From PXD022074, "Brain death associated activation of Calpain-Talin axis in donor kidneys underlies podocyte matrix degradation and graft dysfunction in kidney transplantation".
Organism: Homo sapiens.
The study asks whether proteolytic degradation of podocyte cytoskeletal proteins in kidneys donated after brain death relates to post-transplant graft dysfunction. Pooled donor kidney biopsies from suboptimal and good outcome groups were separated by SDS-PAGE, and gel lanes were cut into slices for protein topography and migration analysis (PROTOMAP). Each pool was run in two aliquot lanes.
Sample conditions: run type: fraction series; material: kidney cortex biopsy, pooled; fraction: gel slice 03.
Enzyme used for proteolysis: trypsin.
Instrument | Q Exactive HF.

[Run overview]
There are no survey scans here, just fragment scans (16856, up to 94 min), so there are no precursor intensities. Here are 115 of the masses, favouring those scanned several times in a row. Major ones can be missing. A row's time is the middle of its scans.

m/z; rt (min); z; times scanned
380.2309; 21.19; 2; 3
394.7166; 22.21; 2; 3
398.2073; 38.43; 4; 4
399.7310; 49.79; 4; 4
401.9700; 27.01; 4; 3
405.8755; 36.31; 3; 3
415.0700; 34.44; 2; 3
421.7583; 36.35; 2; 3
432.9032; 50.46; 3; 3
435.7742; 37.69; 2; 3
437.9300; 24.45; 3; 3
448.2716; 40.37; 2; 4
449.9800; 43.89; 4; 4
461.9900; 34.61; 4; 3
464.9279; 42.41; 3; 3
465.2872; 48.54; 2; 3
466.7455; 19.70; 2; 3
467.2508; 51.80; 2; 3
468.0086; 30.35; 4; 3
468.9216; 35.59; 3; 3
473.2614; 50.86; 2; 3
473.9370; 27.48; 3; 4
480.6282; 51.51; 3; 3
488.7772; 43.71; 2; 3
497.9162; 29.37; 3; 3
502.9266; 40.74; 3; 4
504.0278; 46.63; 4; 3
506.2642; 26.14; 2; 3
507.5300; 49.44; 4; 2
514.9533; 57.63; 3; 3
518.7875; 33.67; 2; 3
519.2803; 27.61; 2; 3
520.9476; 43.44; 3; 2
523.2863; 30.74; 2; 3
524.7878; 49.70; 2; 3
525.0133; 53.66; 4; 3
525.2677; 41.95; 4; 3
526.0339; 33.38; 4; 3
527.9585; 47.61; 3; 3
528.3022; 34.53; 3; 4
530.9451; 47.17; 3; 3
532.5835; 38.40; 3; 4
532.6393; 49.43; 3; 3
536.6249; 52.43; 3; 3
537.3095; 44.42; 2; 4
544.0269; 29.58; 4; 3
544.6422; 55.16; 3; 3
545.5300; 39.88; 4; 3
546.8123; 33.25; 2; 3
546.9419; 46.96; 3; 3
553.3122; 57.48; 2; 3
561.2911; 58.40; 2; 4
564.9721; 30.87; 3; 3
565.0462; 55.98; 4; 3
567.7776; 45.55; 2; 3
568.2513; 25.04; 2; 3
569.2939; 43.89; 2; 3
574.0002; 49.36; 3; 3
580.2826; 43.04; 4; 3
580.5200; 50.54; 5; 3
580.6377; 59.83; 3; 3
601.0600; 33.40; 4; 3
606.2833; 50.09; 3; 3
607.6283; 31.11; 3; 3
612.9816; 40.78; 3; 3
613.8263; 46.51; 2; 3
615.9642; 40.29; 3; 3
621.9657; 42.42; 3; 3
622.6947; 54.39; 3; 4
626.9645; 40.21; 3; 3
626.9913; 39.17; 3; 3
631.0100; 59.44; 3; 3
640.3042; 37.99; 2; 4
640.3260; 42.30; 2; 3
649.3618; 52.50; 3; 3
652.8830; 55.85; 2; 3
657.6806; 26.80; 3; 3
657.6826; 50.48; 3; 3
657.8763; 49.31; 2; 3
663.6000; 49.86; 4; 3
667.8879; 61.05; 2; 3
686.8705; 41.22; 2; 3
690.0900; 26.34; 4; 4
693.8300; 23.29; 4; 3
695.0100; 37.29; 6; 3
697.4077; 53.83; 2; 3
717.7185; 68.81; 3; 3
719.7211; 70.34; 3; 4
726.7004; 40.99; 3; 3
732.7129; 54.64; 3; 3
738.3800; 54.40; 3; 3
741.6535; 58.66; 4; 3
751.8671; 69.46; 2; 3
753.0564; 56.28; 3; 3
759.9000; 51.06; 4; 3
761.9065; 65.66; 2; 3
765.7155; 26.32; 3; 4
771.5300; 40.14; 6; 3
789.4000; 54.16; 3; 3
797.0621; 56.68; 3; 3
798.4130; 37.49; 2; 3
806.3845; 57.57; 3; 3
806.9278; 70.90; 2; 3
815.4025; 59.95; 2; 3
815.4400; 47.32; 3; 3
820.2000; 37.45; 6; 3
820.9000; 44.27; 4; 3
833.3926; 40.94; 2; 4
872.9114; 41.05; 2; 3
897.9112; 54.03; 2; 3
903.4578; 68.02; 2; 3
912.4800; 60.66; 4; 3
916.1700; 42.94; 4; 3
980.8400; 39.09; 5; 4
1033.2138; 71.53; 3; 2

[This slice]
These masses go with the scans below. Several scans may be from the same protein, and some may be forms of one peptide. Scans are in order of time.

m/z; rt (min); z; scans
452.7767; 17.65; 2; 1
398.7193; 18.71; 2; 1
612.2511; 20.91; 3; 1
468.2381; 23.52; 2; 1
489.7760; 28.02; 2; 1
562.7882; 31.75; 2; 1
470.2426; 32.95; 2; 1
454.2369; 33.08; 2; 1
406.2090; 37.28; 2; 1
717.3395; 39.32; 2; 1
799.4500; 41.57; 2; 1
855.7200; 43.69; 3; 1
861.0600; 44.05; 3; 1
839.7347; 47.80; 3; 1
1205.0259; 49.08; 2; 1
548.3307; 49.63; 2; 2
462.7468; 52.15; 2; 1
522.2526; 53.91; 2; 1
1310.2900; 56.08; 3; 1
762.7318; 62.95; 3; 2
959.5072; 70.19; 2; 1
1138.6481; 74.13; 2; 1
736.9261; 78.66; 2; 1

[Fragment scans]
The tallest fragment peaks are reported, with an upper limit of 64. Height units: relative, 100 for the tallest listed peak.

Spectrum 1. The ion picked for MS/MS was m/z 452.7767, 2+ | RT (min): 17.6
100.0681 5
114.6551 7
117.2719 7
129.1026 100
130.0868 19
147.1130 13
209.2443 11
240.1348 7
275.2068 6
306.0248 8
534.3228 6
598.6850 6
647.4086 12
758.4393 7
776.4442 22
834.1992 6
Likeliest peptide: KELSATKK
Assignment confidence: high
Next best: none
Matched peaks:
y1: 147.1130
y2: 275.2068
y5: 534.3228
y6: 647.4086
y7: 776.4442
b7: 758.4393
y1-H2O: 129.1026
y1-NH3: 130.0868
b2-H2O: 240.1348

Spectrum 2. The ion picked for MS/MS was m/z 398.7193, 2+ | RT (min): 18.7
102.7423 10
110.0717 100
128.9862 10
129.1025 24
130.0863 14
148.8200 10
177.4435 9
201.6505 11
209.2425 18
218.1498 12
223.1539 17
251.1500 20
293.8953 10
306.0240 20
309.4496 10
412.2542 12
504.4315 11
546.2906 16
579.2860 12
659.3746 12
Likeliest peptide: HLAQEAK
Assignment confidence: fairly high
Next best: none
Matched peaks:
y2: 218.1498
y5: 546.2906
y6: 659.3746
b2: 251.1500
b5: 579.2860
y1-H2O: 129.1025
y1-NH3: 130.0863
a2: 223.1539
immonium H: 110.0717

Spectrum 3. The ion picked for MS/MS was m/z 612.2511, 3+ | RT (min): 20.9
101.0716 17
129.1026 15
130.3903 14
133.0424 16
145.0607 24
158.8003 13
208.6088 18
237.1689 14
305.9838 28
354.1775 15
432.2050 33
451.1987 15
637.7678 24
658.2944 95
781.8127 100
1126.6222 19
Likeliest peptide: SGQC(+57.02)QGRDQC(+57.02)PEPC(+57.02)R
Assignment confidence: fairly high
Next best: none
Matched peaks:
y3: 432.2050
y5: 658.2944
y10 2+: 637.7678
y12 2+: 781.8127
b2: 145.0607
immonium Q: 101.0716
immonium C(cam): 133.0424

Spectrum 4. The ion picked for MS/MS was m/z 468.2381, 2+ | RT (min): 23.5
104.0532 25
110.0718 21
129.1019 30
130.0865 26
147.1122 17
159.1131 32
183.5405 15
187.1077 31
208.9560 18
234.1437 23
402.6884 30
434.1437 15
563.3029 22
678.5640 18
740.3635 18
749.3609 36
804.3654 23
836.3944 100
Likeliest peptide: VSGETDLSK
Assignment confidence: high
Next best: none
Matched peaks:
y1: 147.1122
y2: 234.1437
y5: 563.3029
y7: 749.3609
y8: 836.3944
b2: 187.1077
y1-H2O: 129.1019
y1-NH3: 130.0865
a2: 159.1131

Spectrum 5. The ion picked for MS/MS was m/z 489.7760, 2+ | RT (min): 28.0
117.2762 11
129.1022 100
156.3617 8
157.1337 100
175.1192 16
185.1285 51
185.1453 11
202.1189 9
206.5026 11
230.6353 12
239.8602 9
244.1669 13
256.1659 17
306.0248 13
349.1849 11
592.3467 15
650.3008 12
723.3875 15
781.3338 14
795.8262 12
Likeliest peptide: ALAMGYKPK
Assignment confidence: high
Next best: none
Matched peaks:
y2: 244.1669
y5: 592.3467
y6: 723.3875
b2: 185.1285
b3: 256.1659
y1-H2O: 129.1022
a2: 157.1337
int(GYK): 349.1849

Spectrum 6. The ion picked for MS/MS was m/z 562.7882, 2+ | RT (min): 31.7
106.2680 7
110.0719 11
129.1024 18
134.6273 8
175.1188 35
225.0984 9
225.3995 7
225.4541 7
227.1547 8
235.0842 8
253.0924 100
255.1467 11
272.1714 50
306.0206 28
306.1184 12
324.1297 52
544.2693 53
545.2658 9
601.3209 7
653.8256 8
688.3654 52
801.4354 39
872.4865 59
Likeliest peptide: DHAISLSEPR
Assignment confidence: high
Next best: none
Matched peaks:
y1: 175.1188
y2: 272.1714
y5: 601.3209
y6: 688.3654
y7: 801.4354
y8: 872.4865
b2: 253.0924
b3: 324.1297
y2-NH3: 255.1467
b2-H2O: 235.0842
b3-H2O: 306.1184
a2: 225.0984
immonium H: 110.0719

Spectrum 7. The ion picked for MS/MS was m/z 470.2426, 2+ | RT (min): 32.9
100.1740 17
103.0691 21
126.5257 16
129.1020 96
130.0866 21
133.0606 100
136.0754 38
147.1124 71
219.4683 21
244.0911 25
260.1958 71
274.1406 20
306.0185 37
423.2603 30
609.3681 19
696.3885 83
Likeliest peptide: DQSSVYLK
Assignment confidence: high
Next best: none
Matched peaks:
y1: 147.1124
y2: 260.1958
y3: 423.2603
y5: 609.3681
y6: 696.3885
b2: 244.0911
y1-H2O: 129.1020
y1-NH3: 130.0866
int(SSV): 274.1406
immonium Y: 136.0754

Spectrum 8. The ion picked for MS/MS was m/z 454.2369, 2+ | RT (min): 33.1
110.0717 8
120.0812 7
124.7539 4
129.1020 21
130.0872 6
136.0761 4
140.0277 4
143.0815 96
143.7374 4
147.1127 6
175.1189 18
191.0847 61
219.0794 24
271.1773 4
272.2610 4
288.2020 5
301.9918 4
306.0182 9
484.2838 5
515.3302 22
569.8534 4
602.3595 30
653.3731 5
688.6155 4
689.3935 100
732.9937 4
Likeliest peptide: SMSSGGILR
Assignment confidence: high
Next best: none
Matched peaks:
y1: 175.1189
y2: 288.2020
y5: 515.3302
y6: 602.3595
y7: 689.3935
b2: 219.0794
y2-NH3: 271.1773
a2: 191.0847

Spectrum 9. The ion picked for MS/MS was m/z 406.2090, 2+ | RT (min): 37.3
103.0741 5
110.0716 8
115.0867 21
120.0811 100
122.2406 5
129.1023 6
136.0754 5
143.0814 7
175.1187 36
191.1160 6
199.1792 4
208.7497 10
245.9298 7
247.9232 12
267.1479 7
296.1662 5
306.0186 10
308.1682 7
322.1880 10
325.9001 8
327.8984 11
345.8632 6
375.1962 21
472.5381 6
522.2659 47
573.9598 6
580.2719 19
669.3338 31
Likeliest peptide: AAFFAER
Assignment confidence: fairly high
Next best: none
Matched peaks:
y1: 175.1187
y3: 375.1962
y4: 522.2659
y5: 669.3338
b2: 143.0814
a2: 115.0867
immonium F: 120.0811

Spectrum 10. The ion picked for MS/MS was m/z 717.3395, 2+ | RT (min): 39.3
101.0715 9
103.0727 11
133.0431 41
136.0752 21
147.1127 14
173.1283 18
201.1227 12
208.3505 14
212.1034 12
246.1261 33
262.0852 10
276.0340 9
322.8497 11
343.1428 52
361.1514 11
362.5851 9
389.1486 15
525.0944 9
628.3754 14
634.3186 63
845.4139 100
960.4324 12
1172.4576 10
Likeliest peptide: VTC(+57.02)IDPNPNFEK
Assignment confidence: high
Next best: none
Matched peaks:
y1: 147.1127
y5: 634.3186
y7: 845.4139
y8: 960.4324
b2: 201.1227
b3: 361.1514
b3-H2O: 343.1428
a2: 173.1283
int(PN): 212.1034
int(TC(+57.02)): 262.0852
int(C(+57.02)ID): 389.1486
immonium C(cam): 133.0431

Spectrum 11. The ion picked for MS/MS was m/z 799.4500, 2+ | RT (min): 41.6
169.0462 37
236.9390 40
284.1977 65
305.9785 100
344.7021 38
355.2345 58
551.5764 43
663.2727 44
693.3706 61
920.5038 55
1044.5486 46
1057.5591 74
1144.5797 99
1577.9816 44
Likeliest peptide: VIAAVSHELITSTTR
Assignment confidence: fairly high
Next best: none
Matched peaks:
y9: 1057.5591
y10: 1144.5797
y13 2+: 693.3706
b3: 284.1977
b4: 355.2345
b9: 920.5038

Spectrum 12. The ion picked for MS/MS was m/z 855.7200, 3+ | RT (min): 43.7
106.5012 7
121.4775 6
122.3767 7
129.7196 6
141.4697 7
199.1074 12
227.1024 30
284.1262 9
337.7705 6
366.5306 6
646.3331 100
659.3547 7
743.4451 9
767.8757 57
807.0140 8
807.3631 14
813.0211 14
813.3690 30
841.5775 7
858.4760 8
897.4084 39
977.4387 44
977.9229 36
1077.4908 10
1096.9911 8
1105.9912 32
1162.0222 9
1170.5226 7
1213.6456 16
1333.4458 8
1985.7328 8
Likeliest peptide: GAPEGTVC(+57.02)GSDGADYPGEC(+57.02)QLLRR
Assignment confidence: fairly high
Next best: none
Matched peaks:
y10 2+: 646.3331
y13 2+: 767.8757
y16 2+: 897.4084
y17 2+: 977.4387
y19 2+: 1077.4908
y20 2+: 1105.9912
y21 2+: 1170.5226
y20-H2O 2+: 1096.9911
int(PE-CO): 199.1074
int(PE): 227.1024
int(PEG): 284.1262

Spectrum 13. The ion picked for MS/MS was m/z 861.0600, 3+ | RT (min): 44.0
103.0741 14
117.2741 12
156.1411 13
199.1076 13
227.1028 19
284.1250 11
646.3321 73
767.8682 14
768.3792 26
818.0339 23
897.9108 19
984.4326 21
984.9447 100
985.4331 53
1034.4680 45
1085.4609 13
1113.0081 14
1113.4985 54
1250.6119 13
Likeliest peptide: unidentified

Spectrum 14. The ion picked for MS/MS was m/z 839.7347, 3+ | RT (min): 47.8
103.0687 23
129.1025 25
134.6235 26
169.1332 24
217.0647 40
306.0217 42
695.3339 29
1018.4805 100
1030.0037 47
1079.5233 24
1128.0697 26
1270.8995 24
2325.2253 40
Likeliest peptide: M(+15.99)DPVNNINVDKDKPYLYC(+57.02)FR
Assignment confidence: low
Next best: none
Matched peaks:
y7: 1018.4805
y16 2+: 1030.0037
y17 2+: 1079.5233
y18 2+: 1128.0697

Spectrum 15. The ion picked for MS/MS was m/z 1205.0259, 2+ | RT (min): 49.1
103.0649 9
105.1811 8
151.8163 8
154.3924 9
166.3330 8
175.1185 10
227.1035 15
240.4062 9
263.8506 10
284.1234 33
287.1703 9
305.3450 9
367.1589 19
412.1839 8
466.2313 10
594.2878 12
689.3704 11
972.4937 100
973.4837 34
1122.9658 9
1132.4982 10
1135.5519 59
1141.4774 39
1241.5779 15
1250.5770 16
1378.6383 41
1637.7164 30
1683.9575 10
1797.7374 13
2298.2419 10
Likeliest peptide: GAPEGTVC(+57.02)GSDGADYPGEC(+57.02)QLLR
Assignment confidence: fairly high
Next best: none
Matched peaks:
y1: 175.1185
y5: 689.3704
y8: 972.4937
y9: 1135.5519
y10: 1250.5770
y12: 1378.6383
y15: 1637.7164
y16: 1797.7374
b5: 412.1839
b7-H2O: 594.2878
int(PE): 227.1035
int(PEG): 284.1234

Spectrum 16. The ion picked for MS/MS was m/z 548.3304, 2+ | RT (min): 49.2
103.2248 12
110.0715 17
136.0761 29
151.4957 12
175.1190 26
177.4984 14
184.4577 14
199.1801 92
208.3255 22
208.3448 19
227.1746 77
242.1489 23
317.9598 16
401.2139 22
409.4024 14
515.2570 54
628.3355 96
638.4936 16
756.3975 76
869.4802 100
Likeliest peptide: LLLQINPER
Assignment confidence: high
Next best: none
Matched peaks:
y1: 175.1190
y3: 401.2139
y4: 515.2570
y5: 628.3355
y6: 756.3975
y7: 869.4802
b2: 227.1746
a2: 199.1801
int(LQ): 242.1489

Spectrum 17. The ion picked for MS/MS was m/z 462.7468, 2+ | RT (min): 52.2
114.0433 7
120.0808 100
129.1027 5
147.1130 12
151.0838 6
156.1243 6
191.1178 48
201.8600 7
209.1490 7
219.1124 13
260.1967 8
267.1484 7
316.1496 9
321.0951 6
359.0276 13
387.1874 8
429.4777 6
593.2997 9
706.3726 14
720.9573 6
Likeliest peptide: AFLSDMIK
Assignment confidence: high
Next best: none
Matched peaks:
y1: 147.1130
y2: 260.1967
y5: 593.2997
y6: 706.3726
b2: 219.1124
y1-H2O: 129.1027
a2: 191.1178
int(LSD): 316.1496
immonium F: 120.0808

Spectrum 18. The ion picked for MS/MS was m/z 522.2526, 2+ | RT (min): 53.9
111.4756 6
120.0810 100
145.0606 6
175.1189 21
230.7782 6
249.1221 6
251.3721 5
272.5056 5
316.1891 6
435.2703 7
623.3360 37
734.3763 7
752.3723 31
Likeliest peptide: SGFEGMFIR
Assignment confidence: high
Next best: none
Matched peaks:
y1: 175.1189
y3: 435.2703
y5: 623.3360
y6: 752.3723
b2: 145.0606
immonium F: 120.0810

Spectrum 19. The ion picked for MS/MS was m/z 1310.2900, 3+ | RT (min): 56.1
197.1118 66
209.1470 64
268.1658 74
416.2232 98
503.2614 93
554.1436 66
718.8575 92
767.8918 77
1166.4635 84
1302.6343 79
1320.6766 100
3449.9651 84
Likeliest peptide: KSAVSPSTFNTSIPTNAVSVVSSVDSAQASDM(+15.99)GGESPGSR selected as M+1
Assignment confidence: low
Next best: KSAVSPSTFNTSIPTN(+0.98)AVSVVSSVDSAQASDM(+15.99)GGESPGSR [very low]
Matched peaks for the first candidate:
y4: 416.2232
y5: 503.2614
y12: 1166.4635
b13: 1320.6766

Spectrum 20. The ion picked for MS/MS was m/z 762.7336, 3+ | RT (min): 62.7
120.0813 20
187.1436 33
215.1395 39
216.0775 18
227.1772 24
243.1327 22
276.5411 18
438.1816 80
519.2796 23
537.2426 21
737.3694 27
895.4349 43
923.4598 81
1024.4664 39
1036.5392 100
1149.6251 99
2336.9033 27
Likeliest peptide: TLLGSHGQELLIEGTSLVC(+57.02)MK
Assignment confidence: fairly high
Next best: none
Matched peaks:
y3: 438.1816
y4: 537.2426
y6: 737.3694
y8: 895.4349
y9: 1024.4664
b2: 215.1395
b9: 923.4598
b10: 1036.5392
b11: 1149.6251
a2: 187.1436
int(EL): 243.1327

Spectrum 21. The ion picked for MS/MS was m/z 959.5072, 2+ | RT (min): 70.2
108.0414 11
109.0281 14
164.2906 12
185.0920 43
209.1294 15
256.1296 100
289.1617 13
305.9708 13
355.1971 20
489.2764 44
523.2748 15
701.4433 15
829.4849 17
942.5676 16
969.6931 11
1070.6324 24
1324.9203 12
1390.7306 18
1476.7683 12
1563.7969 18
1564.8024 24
Likeliest peptide: (+42.01)-AAAVSSGFDGAIQLVSLGGR
Assignment confidence: fairly high
Next best: none
Matched peaks:
y3: 289.1617
y5: 489.2764
y7: 701.4433
y8: 829.4849
y9: 942.5676
y11: 1070.6324
y15: 1476.7683
y16: 1563.7969
b2: 185.0920
b3: 256.1296
b4: 355.1971
y16 13C: 1564.8024

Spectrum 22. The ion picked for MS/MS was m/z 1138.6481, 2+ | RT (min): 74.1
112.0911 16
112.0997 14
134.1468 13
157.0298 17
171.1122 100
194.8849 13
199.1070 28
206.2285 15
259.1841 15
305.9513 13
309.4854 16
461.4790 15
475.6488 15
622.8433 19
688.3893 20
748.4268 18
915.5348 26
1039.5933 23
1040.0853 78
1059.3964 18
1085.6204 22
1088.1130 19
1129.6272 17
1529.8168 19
Likeliest peptide: TPPPELLQTLTAVGGIGQLTAAK
Assignment confidence: fairly high
Next best: none
Matched peaks:
y7: 688.3893
y10: 915.5348
y12: 1085.6204
y21 2+: 1039.5933
y22 2+: 1088.1130
b2: 199.1070
b7: 748.4268
a2: 171.1122
precursor-H2O 2+: 1129.6272

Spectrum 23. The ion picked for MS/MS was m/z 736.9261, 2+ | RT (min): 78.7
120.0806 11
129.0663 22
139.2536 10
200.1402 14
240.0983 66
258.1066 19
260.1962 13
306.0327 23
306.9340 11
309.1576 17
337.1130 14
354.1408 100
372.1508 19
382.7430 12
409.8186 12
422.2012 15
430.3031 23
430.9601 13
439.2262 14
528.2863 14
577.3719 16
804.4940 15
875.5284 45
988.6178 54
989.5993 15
Likeliest peptide: EQNILAQVFGILK
Assignment confidence: high
Next best: none
Matched peaks:
y2: 260.1962
y4: 430.3031
y5: 577.3719
y7: 804.4940
y8: 875.5284
y9: 988.6178
b2: 258.1066
b3: 372.1508
b2-H2O: 240.0983
b3-H2O: 354.1408
immonium F: 120.0806

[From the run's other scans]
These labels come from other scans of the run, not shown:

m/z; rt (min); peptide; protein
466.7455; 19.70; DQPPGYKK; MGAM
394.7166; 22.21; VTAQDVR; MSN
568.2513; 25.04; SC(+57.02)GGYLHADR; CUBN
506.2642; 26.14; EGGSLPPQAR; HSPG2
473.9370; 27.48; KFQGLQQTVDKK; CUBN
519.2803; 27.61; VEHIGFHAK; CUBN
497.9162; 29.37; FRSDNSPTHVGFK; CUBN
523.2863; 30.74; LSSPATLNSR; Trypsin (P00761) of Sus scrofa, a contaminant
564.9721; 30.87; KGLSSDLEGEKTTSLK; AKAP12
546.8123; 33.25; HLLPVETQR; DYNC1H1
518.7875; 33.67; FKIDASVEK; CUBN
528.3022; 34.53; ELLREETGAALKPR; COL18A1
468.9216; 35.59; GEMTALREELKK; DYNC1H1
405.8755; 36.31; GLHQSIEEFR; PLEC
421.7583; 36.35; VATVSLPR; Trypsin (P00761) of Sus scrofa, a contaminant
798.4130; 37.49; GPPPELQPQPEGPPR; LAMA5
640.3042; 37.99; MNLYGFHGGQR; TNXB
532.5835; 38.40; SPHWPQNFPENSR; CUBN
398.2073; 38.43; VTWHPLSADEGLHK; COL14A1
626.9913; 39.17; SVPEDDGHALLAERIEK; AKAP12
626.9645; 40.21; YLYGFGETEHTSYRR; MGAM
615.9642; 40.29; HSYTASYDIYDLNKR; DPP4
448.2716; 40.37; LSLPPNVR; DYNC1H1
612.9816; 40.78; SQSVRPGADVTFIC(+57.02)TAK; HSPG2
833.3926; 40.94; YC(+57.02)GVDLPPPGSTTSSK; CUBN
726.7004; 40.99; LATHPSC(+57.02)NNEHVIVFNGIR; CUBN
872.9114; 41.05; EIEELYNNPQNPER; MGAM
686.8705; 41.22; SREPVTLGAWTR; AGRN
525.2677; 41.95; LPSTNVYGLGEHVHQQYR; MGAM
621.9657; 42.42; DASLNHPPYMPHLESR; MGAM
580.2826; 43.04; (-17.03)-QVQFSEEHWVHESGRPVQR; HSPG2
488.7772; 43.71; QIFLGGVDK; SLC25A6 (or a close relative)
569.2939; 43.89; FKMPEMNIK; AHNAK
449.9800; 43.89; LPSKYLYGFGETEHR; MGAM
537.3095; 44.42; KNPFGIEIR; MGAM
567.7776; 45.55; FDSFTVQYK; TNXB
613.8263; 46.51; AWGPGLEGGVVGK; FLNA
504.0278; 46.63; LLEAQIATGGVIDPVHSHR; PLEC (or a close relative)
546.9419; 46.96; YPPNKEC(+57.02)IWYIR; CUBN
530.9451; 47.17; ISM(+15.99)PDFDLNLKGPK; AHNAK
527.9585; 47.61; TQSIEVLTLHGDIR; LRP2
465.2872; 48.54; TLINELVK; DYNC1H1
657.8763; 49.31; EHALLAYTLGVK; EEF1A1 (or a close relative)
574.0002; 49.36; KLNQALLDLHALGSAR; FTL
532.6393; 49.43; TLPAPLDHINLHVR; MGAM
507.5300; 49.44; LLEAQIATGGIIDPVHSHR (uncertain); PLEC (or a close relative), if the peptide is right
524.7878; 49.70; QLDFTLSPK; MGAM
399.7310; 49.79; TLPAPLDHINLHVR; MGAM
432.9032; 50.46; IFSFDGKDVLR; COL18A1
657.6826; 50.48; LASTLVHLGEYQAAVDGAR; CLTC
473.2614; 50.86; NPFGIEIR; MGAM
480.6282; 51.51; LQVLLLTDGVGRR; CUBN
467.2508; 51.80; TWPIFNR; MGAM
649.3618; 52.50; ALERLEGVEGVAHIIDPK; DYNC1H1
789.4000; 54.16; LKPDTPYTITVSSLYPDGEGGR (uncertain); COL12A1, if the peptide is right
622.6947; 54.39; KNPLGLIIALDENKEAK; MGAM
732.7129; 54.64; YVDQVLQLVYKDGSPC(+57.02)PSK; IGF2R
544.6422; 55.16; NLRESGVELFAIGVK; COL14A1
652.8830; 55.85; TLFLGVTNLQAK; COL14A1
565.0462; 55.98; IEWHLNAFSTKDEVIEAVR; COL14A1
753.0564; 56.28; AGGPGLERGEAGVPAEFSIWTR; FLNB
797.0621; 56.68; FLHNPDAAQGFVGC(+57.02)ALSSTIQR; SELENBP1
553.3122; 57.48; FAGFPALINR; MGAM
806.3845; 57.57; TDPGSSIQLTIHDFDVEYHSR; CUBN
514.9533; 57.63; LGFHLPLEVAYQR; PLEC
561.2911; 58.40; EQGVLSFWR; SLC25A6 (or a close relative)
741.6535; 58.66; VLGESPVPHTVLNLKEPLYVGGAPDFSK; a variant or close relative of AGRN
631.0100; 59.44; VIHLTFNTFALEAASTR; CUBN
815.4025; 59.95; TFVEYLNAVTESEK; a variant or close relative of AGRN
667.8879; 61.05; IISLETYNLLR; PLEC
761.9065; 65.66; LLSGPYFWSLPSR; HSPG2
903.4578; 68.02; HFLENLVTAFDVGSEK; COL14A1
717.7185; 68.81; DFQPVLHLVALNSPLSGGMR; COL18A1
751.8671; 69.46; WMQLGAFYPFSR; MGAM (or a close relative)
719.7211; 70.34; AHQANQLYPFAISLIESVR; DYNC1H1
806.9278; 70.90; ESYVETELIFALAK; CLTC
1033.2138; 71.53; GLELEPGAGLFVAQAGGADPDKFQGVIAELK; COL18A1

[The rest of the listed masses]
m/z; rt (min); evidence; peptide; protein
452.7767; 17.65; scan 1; KELSATKK; HTT
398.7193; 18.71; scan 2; HLAQEAK; ITPR2
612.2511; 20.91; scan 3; SGQC(+57.02)QGRDQC(+57.02)PEPC(+57.02)R; AGRN
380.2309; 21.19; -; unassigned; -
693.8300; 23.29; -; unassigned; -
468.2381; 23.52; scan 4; VSGETDLSK; IMPA2
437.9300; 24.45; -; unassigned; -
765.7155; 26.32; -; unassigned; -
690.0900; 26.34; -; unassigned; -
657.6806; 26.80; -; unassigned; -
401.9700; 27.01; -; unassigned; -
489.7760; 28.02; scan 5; ALAMGYKPK; HADHB
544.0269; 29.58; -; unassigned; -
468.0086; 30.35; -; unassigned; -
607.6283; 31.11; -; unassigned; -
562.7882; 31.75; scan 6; DHAISLSEPR; PRRC2C
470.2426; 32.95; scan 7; DQSSVYLK; HTT
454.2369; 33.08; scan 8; SMSSGGILR; LRBA
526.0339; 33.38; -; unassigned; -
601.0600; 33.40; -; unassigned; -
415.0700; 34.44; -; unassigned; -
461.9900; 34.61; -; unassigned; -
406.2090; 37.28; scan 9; AAFFAER; LRBA
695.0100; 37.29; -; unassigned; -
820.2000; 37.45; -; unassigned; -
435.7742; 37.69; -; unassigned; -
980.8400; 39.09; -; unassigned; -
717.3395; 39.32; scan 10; VTC(+57.02)IDPNPNFEK; TMT1A
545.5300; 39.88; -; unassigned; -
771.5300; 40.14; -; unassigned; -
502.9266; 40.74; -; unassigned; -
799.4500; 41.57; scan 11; VIAAVSHELITSTTR; HTT
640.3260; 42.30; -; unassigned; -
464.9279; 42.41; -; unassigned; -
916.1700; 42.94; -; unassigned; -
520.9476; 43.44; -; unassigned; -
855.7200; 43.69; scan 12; GAPEGTVC(+57.02)GSDGADYPGEC(+57.02)QLLRR; AGRN
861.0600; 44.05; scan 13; unassigned; -
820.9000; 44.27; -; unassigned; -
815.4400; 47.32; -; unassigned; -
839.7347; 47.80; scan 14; M(+15.99)DPVNNINVDKDKPYLYC(+57.02)FR (uncertain); LRBA, if the peptide is right
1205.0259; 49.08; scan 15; GAPEGTVC(+57.02)GSDGADYPGEC(+57.02)QLLR; AGRN
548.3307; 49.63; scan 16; LLLQINPER; HTT
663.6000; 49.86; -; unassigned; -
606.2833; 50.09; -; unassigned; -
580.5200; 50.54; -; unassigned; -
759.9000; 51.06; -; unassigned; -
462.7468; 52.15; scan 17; AFLSDMIK; LRBA
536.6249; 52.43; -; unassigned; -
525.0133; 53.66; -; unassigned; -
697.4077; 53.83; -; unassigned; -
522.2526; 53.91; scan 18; SGFEGMFIR; RANBP2
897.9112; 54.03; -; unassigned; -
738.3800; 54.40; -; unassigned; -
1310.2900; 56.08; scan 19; KSAVSPSTFNTSIPTNAVSVVSSVDSAQASDM(+15.99)GGESPGSR selected as M+1 (only a guess); LRBA, if the peptide is right
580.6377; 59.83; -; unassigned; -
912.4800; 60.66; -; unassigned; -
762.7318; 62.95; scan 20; TLLGSHGQELLIEGTSLVC(+57.02)MK; LRBA
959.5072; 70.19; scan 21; (+42.01)-AAAVSSGFDGAIQLVSLGGR; AGRN
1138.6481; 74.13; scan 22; TPPPELLQTLTAVGGIGQLTAAK; HTT
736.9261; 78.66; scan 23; EQNILAQVFGILK; ITPR2

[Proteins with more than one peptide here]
- Scans 1, 7, 11, 16 and 22: 5 peptides of Huntingtin (HTT, P42858). These scans cover residues 90-97, 386-408, 956-963, 1005-1019 and 2597-2605 of its 3142 residues.
- Scans 2 and 23: 2 peptides of Inositol 1,4,5-trisphosphate-gated calcium channel ITPR2 (ITPR2, Q14571). These scans cover residues 511-523 and 711-717 of its 2701 residues.
- Scans 3, 12, 15 and 21: 4 peptides of Agrin (AGRN, O00468). These scans cover residues 278-301, 386-400 and 1781-1800 of its 2068 residues.
- Scans 8, 9, 17 and 20: 4 peptides of Lipopolysaccharide-responsive and beige-like anchor protein (LRBA, P50851). These scans cover residues 841-848, 1433-1441, 1825-1845 and 2281-2287 of its 2863 residues. Scans 14 and 19 may belong here too.